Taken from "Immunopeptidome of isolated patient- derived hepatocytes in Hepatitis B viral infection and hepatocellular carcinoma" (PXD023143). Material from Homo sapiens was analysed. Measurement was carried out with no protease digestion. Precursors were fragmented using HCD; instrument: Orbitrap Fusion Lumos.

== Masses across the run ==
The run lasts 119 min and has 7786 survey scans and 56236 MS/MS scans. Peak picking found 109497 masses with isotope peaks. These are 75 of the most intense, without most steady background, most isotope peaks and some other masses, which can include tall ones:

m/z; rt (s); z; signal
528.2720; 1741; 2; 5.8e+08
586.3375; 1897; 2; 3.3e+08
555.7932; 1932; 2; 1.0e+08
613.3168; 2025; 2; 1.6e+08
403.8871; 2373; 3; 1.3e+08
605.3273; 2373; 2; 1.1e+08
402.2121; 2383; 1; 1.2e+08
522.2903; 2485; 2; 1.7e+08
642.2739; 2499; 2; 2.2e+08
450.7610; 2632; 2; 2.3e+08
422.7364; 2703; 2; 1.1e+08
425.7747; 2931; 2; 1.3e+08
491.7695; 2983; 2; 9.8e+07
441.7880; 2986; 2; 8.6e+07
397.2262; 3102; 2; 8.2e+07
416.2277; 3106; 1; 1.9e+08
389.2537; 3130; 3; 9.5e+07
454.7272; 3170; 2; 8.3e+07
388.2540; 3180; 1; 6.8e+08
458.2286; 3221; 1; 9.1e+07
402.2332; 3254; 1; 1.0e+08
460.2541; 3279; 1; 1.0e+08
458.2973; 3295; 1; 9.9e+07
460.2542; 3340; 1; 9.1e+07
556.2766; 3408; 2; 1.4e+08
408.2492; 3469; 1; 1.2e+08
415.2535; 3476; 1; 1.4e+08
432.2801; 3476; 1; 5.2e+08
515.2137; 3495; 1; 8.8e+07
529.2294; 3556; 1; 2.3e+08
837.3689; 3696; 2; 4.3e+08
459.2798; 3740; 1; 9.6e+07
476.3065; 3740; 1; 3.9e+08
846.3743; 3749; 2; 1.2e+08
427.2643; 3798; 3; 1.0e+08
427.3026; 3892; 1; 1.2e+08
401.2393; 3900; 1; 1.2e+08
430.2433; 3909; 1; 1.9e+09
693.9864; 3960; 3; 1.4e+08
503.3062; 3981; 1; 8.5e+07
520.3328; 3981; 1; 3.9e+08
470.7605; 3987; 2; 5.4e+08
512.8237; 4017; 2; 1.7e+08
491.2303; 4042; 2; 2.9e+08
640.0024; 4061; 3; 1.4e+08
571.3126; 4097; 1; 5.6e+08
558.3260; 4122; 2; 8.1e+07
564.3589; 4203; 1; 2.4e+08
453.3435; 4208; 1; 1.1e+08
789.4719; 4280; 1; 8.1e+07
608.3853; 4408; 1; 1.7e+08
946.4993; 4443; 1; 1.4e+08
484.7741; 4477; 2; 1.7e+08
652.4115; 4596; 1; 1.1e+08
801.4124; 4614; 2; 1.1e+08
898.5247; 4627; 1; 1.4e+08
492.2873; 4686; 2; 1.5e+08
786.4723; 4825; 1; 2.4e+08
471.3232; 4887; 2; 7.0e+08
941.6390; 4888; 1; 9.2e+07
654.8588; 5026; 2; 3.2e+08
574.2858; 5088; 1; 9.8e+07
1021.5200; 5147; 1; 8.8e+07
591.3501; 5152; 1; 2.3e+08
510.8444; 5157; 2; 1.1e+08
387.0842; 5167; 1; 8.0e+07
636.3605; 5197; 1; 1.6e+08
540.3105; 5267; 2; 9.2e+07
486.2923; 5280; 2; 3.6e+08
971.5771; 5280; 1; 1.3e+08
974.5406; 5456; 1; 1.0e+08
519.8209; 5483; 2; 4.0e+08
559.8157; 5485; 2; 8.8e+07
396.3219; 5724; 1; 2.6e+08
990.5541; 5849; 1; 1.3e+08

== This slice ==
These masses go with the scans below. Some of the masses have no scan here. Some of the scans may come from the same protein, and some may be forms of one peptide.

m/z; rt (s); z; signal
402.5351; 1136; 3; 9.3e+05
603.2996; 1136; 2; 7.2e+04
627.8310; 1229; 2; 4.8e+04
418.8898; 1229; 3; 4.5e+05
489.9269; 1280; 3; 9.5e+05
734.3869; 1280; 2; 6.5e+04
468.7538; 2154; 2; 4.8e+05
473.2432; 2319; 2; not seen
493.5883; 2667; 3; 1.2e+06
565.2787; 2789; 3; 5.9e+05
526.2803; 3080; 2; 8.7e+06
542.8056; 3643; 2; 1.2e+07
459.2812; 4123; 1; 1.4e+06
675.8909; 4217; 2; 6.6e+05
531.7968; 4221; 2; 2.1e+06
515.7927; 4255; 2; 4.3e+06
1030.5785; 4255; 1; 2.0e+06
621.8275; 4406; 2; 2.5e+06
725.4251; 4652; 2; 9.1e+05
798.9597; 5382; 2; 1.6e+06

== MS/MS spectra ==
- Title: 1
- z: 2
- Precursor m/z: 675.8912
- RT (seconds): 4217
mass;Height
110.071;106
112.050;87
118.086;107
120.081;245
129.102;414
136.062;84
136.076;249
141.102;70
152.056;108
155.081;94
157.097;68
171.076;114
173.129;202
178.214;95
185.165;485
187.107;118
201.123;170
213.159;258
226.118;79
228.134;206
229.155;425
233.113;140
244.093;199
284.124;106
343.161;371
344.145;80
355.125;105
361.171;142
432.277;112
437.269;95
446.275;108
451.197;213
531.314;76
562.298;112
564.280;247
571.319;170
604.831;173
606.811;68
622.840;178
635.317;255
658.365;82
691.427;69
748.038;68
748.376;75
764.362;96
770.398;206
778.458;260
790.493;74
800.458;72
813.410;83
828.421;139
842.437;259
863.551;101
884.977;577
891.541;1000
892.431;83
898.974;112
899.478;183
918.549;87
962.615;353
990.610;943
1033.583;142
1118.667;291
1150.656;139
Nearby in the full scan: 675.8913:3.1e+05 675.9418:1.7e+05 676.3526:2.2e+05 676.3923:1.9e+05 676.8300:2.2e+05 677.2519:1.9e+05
Suggested sequence: TVGPRGPLLVQDV, probability 99%
From: Catalase (CAT, P04040)
Fragment annotation: y1 118.086 | a2 173.129 | b2 201.123 | y2 233.113 | y3-H2O 343.161 | y3-NH3 344.145 | y3 361.171 | b9-H2O²⁺ 437.269 | b9²⁺ 446.275 | b8 778.458 | a9 863.551 | b9 891.541 | a10 962.615 | b10 990.610 | b11 1118.667 | y11 1150.656

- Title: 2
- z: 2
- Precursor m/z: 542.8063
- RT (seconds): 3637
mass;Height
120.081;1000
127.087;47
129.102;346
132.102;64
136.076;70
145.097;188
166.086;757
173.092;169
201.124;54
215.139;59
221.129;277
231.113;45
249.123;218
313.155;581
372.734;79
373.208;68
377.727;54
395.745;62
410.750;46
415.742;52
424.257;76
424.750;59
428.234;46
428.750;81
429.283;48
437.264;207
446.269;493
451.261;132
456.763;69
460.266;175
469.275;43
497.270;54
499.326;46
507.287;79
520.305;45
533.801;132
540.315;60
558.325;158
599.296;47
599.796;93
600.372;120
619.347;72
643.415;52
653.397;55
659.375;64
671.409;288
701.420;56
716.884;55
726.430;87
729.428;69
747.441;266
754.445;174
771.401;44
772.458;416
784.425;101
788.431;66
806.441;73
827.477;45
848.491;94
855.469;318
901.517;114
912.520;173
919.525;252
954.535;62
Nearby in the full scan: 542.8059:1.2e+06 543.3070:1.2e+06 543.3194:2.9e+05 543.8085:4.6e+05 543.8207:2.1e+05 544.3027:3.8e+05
Suggested sequence: ATKKEITFF, probability 99%
From: Interferon-induced GTP-binding protein Mx2 (MX2, P20592)
Fragment annotation: imm(F) 120.081 | a2 145.097 | y1 166.086 | b2 173.092 | internal IT 215.139 | internal TF-CO 221.129 | internal TF-H2O 231.113 | internal TF 249.123 | y2 313.155 | b7-H2O²⁺ 377.727 | b4 429.283 | b8-H2O²⁺ 451.261 | y7²⁺ 456.763 | b8²⁺ 460.266 | internal KKEI 499.326 | y8²⁺ 507.287 | precursor-H2O²⁺ 533.801 | b5-H2O 540.315 | b5 558.325 | a6 643.415 | b6-H2O 653.397 | b6 671.409 | b7-H2O 754.445 | b7 772.458 | y6 784.425 | b8-H2O 901.517 | y7 912.520 | b8 919.525

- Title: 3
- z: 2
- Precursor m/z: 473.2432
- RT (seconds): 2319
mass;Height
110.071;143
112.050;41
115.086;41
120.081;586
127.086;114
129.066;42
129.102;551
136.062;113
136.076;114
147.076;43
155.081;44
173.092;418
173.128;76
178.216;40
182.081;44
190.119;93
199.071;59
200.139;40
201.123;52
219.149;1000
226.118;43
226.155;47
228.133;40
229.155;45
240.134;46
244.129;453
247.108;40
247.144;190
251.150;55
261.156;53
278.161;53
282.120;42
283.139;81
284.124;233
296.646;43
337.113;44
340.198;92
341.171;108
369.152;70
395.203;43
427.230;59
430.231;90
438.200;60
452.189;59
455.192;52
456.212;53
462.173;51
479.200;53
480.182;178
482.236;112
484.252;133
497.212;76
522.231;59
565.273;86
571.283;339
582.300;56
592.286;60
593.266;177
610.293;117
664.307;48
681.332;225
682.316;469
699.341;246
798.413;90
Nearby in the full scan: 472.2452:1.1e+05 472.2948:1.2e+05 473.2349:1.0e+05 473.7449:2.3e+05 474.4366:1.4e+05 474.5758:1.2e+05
Suggested sequence: FVQSGSHLA, probability 99%
From: Catalase (CAT, P04040)
Fragment annotation: imm(H) 110.071 | imm(F) 120.081 | internal VQ-CO 200.139 | a2 219.149 | internal VQ 228.133 | b2 247.144 | internal HL 251.150 | internal GSH 282.120 | y3 340.198 | y7-H2O²⁺ 341.171 | internal SGSH 369.152 | internal GSHL 395.203 | y4 427.230 | y5 484.252 | y6 571.283 | y7-H2O 681.332 | y7-NH3 682.316 | y7 699.341 | y8 798.413

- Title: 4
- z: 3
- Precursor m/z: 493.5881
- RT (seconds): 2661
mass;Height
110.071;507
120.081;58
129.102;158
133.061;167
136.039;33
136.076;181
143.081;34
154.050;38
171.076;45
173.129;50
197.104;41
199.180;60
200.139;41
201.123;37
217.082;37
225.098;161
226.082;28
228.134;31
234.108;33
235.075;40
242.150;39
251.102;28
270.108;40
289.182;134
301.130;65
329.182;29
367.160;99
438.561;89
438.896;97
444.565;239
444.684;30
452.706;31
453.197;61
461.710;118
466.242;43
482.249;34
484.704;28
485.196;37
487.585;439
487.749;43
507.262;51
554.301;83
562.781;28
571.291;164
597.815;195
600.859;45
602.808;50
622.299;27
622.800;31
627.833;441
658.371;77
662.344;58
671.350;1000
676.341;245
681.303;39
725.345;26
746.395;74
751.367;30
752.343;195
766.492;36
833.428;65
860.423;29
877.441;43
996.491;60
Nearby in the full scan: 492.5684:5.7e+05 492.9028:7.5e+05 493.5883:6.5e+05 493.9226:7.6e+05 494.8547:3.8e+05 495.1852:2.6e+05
Suggested sequence: HSIQYSGEVRRF, probability 90%
From: Catalase (CAT, P04040)
Fragment annotation: imm(H) 110.071 | imm(F) 120.081 | imm(Y) 136.076 | internal SI-CO 173.129 | a2 197.104 | internal SI 201.123 | b2 225.098 | internal IQ 242.150 | internal YS 251.102 | y4²⁺ 289.182 | internal SIQ 329.182 | b4 466.242 | precursor-H2O³⁺ 487.585 | y8²⁺ 507.262 | y9-NH3²⁺ 562.781 | y9²⁺ 571.291 | y10²⁺ 627.833 | y11-H2O²⁺ 662.344 | y11²⁺ 671.350 | y6-NH3 746.395 | y7-NH3 833.428 | y8-NH3 996.491

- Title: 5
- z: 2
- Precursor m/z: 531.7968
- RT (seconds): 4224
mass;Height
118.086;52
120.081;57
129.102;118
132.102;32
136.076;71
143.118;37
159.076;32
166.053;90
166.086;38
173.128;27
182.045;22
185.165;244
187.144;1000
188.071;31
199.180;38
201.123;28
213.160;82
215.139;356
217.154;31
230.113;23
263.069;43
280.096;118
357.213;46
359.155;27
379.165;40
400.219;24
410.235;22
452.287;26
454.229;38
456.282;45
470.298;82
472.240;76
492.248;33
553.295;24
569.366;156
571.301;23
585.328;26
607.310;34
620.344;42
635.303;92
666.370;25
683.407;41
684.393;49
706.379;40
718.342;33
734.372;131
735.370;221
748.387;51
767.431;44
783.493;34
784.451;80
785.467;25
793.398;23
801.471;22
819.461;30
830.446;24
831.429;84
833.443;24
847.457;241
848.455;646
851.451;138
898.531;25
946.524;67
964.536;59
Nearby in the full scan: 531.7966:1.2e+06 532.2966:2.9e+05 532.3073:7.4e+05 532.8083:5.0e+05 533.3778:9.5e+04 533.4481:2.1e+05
Suggested sequence: TLLDKLVNM(ox), probability 99%
From: Caveolae-associated protein 2 (CAVIN2, O95810)
Fragment annotation: y1 166.053 | a2 187.144 | b2 215.139 | y2-NH3 263.069 | y2 280.096 | internal LDK 357.213 | y3 379.165 | internal DKLV 456.282 | internal LLDK 470.298 | y4 492.248 | y5 620.344 | y6-NH3 718.342 | y6 735.370 | b7 783.493 | y7-CH4SO 784.451 | y7-H2O 830.446 | y7-NH3 831.429 | y7 848.455
Likely co-fragmented peptide: VLDDKLYVV, 2+, precursor 532.31. Ions: y1 118.086 | b2 213.160 | y2 217.154 | b6 684.393 | b7 847.457 | y7 851.451 | b8 946.524 | y8 964.536

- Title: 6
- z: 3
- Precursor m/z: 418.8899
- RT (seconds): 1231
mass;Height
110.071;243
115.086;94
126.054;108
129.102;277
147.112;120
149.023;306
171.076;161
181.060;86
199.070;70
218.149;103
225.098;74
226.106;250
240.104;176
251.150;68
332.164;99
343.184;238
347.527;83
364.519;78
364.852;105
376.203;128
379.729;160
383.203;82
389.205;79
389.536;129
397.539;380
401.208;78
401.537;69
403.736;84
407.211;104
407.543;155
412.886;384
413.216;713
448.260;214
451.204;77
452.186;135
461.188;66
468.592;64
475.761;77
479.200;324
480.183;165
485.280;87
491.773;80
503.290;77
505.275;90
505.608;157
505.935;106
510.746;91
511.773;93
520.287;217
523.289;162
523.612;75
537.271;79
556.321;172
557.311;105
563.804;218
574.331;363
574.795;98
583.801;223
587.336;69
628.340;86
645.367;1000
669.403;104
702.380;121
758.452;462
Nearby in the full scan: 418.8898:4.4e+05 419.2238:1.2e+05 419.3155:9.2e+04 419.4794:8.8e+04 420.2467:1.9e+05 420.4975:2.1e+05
Suggested sequence: QSGSHLAAREKA, probability 99%
From: Catalase (CAT, P04040)
Fragment annotation: imm(H) 110.071 | b2-NH3 199.070 | y2 218.149 | internal SH 225.098 | b5-H2O²⁺ 240.104 | internal HL 251.150 | b7-H2O²⁺ 332.164 | y11³⁺ 376.203 | y7²⁺ 379.729 | precursor-H2O³⁺ 412.886 | precursor-NH3³⁺ 413.216 | y8²⁺ 448.260 | b5-H2O 479.200 | b5-NH3 480.183 | y4-H2O 485.280 | y9²⁺ 491.773 | y4 503.290 | b10-NH3²⁺ 510.746 | y10-NH3²⁺ 511.773 | y10²⁺ 520.287 | y5-H2O 556.321 | y5-NH3 557.311 | y11²⁺ 563.804 | y5 574.331 | b11-NH3²⁺ 574.795 | y6-NH3 628.340 | y6 645.367 | y7 758.452

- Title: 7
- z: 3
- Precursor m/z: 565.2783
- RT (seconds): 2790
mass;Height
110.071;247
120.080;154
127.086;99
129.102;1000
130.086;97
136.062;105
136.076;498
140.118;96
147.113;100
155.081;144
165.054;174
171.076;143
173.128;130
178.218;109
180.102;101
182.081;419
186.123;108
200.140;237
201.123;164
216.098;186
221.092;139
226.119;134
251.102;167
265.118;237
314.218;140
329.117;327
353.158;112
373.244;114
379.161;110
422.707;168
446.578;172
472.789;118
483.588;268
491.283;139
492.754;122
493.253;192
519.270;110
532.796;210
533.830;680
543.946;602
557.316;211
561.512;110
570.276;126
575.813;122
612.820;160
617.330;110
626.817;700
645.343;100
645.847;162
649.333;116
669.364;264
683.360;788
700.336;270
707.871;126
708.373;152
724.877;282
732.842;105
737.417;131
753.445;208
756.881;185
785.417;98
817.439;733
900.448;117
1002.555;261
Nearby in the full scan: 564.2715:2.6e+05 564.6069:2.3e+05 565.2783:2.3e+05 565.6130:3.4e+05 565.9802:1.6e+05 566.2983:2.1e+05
Suggested sequence: SQHSKGSKSPDLLM(ox)Y, probability 90%
From: Alpha-ketoglutarate dehydrogenase component 4 (KGD4, P82909)
Fragment annotation: imm(H) 110.071 | imm(Y) 136.076 | y1 182.081 | b2 216.098 | y2-CH4SO 265.118 | y2 329.117 | b3 353.158 | y4-CH4SO 491.283 | precursor-CH4SO³⁺ 543.946 | b11²⁺ 570.276 | b12²⁺ 626.817 | b13²⁺ 683.360 | b14²⁺ 756.881

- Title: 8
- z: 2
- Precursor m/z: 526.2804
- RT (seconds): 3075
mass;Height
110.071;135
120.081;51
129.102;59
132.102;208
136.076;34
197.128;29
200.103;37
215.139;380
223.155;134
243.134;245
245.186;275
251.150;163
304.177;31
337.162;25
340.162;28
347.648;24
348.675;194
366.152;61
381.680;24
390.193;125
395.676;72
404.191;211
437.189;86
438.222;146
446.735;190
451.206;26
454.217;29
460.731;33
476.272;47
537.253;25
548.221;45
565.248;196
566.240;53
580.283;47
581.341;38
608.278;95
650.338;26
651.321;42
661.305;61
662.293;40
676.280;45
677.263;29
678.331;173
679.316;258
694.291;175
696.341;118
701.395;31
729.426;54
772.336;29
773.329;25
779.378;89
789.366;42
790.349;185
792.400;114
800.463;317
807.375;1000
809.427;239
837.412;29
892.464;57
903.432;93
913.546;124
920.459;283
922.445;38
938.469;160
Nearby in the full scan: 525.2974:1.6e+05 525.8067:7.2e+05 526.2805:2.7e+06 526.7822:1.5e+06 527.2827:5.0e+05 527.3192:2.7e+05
Suggested sequence: LENNHAQLL, probability 99%
From: Caveolae-associated protein 2 (CAVIN2, O95810)
Fragment annotation: imm(H) 110.071 | y1 132.102 | internal AQ 200.103 | a2 215.139 | b2 243.134 | y2 245.186 | internal HAQ 337.162 | b6²⁺ 340.162 | internal NNH 366.152 | b7-NH3²⁺ 395.676 | b7²⁺ 404.191 | internal NNHA 437.189 | internal NHAQ 451.206 | b8²⁺ 460.731 | a5 580.283 | y5 581.341 | b5 608.278 | a6 651.321 | b6-H2O 661.305 | b6-NH3 662.293 | b6 679.316 | a7 779.378 | b7-H2O 789.366 | b7-NH3 790.349 | y7-NH3 792.400 | b7 807.375 | y7 809.427 | a8 892.464 | b8-NH3 903.432 | b8 920.459 | y8 938.469

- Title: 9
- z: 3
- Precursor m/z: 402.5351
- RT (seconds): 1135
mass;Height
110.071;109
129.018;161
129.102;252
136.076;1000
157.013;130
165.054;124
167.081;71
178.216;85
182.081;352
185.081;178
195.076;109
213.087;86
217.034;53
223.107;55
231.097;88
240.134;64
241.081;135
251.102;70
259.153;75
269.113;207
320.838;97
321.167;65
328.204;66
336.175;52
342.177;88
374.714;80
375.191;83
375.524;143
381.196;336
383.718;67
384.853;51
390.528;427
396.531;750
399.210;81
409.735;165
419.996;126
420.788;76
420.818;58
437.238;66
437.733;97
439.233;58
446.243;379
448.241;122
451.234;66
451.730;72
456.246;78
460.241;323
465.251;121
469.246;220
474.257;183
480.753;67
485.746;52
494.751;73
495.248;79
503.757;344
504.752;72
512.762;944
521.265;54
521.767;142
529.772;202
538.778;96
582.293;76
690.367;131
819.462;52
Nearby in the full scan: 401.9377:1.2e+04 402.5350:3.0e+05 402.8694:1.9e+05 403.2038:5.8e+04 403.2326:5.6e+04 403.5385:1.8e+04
Suggested sequence: EEEKKRHSY, probability 99%
From: Protein Red (IK, Q13123)
Fragment annotation: imm(H) 110.071 | imm(Y) 136.076 | y1 182.081 | a2 231.097 | b2-H2O 241.081 | y2-H2O 251.102 | y2 269.113 | internal RHS 381.196 | precursor-H2O³⁺ 396.531 | y6²⁺ 409.735 | b7-H2O²⁺ 460.241 | y7-H2O²⁺ 465.251 | b7²⁺ 469.246 | y7²⁺ 474.257 | b8-H2O²⁺ 503.757 | b8²⁺ 512.762 | y8-H2O²⁺ 529.772 | y8²⁺ 538.778 | y5 690.367

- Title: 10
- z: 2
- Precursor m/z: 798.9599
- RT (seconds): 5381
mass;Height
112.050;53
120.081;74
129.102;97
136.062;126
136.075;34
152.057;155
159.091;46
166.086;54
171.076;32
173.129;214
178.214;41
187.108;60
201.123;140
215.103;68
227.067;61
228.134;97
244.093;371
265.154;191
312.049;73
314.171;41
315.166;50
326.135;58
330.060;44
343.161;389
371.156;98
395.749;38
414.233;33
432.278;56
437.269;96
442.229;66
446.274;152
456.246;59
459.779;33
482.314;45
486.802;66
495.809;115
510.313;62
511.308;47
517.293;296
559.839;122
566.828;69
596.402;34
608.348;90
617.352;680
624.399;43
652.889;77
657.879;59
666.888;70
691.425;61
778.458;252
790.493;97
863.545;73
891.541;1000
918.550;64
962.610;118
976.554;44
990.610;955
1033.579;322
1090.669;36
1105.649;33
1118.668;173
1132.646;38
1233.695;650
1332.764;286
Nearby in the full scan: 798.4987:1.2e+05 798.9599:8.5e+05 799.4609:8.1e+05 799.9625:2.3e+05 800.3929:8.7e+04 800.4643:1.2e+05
Against scan 1, the neutral mass is about 246.14 Da heavier. The peaks in common include scan 1's b2, b8, b9, b9²⁺, b10 and b11.
Suggested sequence: TVGPRGPLLVQDVVF, probability 99%
From: Catalase (CAT, P04040)
Fragment annotation: imm(F) 120.081 | y1 166.086 | a2 173.129 | internal DV-CO 187.108 | b2 201.123 | internal DV 215.103 | internal VQ 228.134 | internal QD 244.093 | y2 265.154 | internal DVV 314.171 | internal VQD 343.161 | b9-H2O²⁺ 437.269 | internal VQDV 442.229 | b9²⁺ 446.274 | internal LVQD 456.246 | b10-H2O²⁺ 486.802 | b10²⁺ 495.809 | b11²⁺ 559.839 | b12-H2O²⁺ 608.348 | b12²⁺ 617.352 | b13-H2O²⁺ 657.879 | b13²⁺ 666.888 | b8 778.458 | a9 863.545 | b9 891.541 | a10 962.610 | b10 990.610 | a11 1090.669 | b11 1118.668 | b12 1233.695 | b13 1332.764

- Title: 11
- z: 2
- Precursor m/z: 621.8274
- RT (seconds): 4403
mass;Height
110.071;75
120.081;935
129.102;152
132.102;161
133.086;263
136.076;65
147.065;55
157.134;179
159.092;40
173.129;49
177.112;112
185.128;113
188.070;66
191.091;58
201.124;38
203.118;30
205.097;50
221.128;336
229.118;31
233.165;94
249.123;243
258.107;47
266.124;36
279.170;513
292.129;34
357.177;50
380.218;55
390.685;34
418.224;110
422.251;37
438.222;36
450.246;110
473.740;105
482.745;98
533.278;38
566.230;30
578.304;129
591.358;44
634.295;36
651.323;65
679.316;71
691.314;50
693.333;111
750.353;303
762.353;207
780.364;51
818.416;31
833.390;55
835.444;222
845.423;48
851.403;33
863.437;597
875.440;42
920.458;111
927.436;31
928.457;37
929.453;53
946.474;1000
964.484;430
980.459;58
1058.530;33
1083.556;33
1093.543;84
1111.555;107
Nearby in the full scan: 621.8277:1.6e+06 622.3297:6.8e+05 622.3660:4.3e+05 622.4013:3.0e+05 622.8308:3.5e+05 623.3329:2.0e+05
Suggested sequence: ALAGHQDGITFI, probability 99%
From: DDB1- and CUL4-associated factor 11 (DCAF11, Q8TEB1)
Fragment annotation: imm(H) 110.071 | imm(F) 120.081 | y1 132.102 | a2 157.134 | b2 185.128 | internal TF-CO 221.128 | internal TF 249.123 | internal HQ 266.124 | y2 279.170 | y3 380.218 | a5 422.251 | b5 450.246 | b10-H2O²⁺ 473.740 | b10²⁺ 482.745 | b6 578.304 | b7 693.333 | b8 750.353 | a9 835.444 | b9-H2O 845.423 | b9 863.437 | b10-H2O 946.474 | b10 964.484 | y10 1058.530 | a11 1083.556 | b11-H2O 1093.543 | b11 1111.555

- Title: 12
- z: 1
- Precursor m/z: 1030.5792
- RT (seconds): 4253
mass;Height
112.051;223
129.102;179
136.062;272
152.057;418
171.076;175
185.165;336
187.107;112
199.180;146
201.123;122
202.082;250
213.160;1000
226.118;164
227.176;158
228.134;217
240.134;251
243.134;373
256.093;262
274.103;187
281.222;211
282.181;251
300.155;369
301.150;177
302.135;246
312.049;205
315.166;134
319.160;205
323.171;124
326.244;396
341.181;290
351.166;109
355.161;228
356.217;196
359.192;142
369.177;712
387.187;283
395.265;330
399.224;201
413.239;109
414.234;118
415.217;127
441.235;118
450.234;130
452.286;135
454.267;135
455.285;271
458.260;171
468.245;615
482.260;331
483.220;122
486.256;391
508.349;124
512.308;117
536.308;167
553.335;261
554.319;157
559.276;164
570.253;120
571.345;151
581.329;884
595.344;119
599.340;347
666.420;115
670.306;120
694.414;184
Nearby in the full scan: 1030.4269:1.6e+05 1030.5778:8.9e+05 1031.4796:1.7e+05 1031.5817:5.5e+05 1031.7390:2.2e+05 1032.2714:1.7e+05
Suggested sequence: VLIEGSINSV, probability 99%
From: Actin-related protein 2/3 complex subunit 4 (ARPC4, P59998)
Fragment annotation: a2 185.165 | y2-H2O 187.107 | b2 213.160 | internal EGS-H2O 256.093 | internal EGS 274.103 | internal IEG 300.155 | y3-H2O 301.150 | internal SIN 315.166 | y3 319.160 | b3 326.244 | internal LIE 356.217 | internal IEGS 387.187 | internal LIEG 413.239 | y4-H2O 414.234 | b4 455.285 | b5 512.308 | y6-NH3 559.276 | a6 571.345 | b6-H2O 581.329 | b6 599.340 | b7-H2O 694.414

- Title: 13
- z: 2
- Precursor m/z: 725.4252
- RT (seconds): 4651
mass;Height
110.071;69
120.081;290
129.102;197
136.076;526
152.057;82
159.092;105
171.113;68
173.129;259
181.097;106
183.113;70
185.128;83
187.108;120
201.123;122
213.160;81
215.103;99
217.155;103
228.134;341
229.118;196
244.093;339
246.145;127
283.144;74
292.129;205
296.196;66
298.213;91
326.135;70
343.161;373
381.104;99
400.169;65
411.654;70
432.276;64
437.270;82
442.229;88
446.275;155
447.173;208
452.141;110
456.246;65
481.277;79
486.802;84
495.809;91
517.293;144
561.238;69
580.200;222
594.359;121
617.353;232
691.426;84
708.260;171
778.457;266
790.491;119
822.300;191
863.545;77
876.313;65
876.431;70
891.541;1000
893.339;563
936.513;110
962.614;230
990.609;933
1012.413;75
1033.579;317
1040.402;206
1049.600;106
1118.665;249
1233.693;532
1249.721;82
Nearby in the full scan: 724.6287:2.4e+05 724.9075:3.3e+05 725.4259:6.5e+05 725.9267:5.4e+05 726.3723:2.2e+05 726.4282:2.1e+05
Against scan 1, this peptide measures about 99.07 Da heavier. Recurring here: scan 1's b2, b8, b9, b9²⁺, b10 and b11. Moved by the same mass: scan 1's y1 to 217.155 (y2 here), y11 to 1249.721 (y12 here).
Suggested sequence: TVGPRGPLLVQDVV, probability 90%
From: Catalase (CAT, P04040)
Fragment annotation: a2 173.129 | b2-H2O 183.113 | b2 201.123 | y2 217.155 | internal VQD 343.161 | b9-H2O²⁺ 437.270 | y4-H2O 442.229 | b9²⁺ 446.275 | internal LVQD 456.246 | b10-H2O²⁺ 486.802 | b10²⁺ 495.809 | b12²⁺ 617.353 | b8 778.457 | a9 863.545 | b9 891.541 | a10 962.614 | b10 990.609 | b11 1118.665 | b12 1233.693 | y12 1249.721

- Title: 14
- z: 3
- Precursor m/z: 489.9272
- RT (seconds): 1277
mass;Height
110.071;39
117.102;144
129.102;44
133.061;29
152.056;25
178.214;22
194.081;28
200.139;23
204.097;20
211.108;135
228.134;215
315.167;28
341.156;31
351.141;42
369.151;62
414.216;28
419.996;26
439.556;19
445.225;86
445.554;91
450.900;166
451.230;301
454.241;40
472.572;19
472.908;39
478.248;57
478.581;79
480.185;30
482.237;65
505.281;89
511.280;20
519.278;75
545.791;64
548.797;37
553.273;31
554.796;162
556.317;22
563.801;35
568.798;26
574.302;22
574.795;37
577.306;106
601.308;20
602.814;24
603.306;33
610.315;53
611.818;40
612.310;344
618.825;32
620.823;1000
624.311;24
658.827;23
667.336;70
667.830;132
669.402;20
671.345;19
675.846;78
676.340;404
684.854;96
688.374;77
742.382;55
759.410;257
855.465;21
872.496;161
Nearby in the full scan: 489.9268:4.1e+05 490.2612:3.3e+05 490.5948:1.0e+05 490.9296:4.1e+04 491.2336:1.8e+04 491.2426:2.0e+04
Suggested sequence: VQSGSHLAAREKAN, probability 99%
From: Catalase (CAT, P04040)
Fragment annotation: imm(H) 110.071 | y1 133.061 | a2 200.139 | y2 204.097 | b2-NH3 211.108 | b2 228.134 | b3 315.167 | internal SGSH 369.151 | y12³⁺ 414.216 | y9²⁺ 505.281 | y10²⁺ 548.797 | b11²⁺ 568.798 | y11²⁺ 577.306 | y12-H2O²⁺ 611.818 | y12-NH3²⁺ 612.310 | y12²⁺ 620.823 | y6-NH3 671.345 | y13-H2O²⁺ 675.846 | y13-NH3²⁺ 676.340 | y13²⁺ 684.854 | y6 688.374 | y7-NH3 742.382 | y7 759.410 | y8-NH3 855.465 | y8 872.496

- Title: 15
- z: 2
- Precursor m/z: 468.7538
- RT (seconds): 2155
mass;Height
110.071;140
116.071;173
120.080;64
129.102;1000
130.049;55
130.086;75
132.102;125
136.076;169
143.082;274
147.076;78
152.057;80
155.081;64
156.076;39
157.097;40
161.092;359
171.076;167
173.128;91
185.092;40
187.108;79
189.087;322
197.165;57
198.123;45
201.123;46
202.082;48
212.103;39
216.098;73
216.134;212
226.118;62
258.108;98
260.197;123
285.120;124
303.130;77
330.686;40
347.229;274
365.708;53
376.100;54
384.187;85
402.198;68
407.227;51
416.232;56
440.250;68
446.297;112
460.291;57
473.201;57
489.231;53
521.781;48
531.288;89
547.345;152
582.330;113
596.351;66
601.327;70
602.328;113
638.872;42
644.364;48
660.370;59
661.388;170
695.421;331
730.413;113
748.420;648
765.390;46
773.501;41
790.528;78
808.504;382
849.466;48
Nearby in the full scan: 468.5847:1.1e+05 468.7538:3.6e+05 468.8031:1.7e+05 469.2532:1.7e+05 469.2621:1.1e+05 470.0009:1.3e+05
Suggested sequence: STSNTVSKL, probability 99%
From: Caveolae-associated protein 2 (CAVIN2, O95810)
Fragment annotation: y1 132.102 | a2 161.092 | b2-H2O 171.076 | b2 189.087 | b3-H2O 258.108 | y2 260.197 | internal TSN-H2O 285.120 | internal TSN 303.130 | y3 347.229 | y7-H2O²⁺ 365.708 | internal SNTV 402.198 | y8-H2O²⁺ 416.232 | y4 446.297 | b5-H2O 473.201 | y5 547.345 | y6-NH3 644.364 | y6 661.388 | y7-H2O 730.413 | y7 748.420 | y8 849.466

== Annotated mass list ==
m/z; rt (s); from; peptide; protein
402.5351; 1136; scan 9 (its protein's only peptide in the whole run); EEEKKRHSY; IK (rests on one peptide)
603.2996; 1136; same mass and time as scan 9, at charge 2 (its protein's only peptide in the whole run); EEEKKRHSY; IK (rests on one peptide)
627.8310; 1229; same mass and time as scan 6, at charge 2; QSGSHLAAREKA; CAT
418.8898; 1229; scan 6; QSGSHLAAREKA; CAT
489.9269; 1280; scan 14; VQSGSHLAAREKAN; CAT
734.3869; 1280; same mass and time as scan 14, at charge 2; VQSGSHLAAREKAN; CAT
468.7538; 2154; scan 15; STSNTVSKL; CAVIN2
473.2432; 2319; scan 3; FVQSGSHLA; CAT
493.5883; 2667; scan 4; HSIQYSGEVRRF; CAT
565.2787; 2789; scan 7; SQHSKGSKSPDLLM(ox)Y; KGD4
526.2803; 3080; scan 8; LENNHAQLL; CAVIN2
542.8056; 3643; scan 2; ATKKEITFF; MX2
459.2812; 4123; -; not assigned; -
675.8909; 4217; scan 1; TVGPRGPLLVQDV; CAT
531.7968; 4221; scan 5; TLLDKLVNM(ox); CAVIN2
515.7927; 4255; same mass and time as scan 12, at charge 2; VLIEGSINSV; ARPC4
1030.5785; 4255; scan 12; VLIEGSINSV; ARPC4
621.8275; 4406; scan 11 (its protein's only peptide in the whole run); ALAGHQDGITFI; DCAF11 (rests on one peptide)
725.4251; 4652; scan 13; TVGPRGPLLVQDVV; CAT
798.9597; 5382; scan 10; TVGPRGPLLVQDVVF; CAT

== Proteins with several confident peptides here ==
- Scans 1, 3, 4, 6, 10, 13 and 14: 7 peptides of Catalase (CAT, P04040). These scans cover residues 43-57, 421-432 and 512-526 of its 527 residues.
- Scans 5, 8 and 15: 3 peptides of Caveolae-associated protein 2 (CAVIN2, O95810). These scans cover residues 60-68, 106-114 and 142-150 of its 425 residues.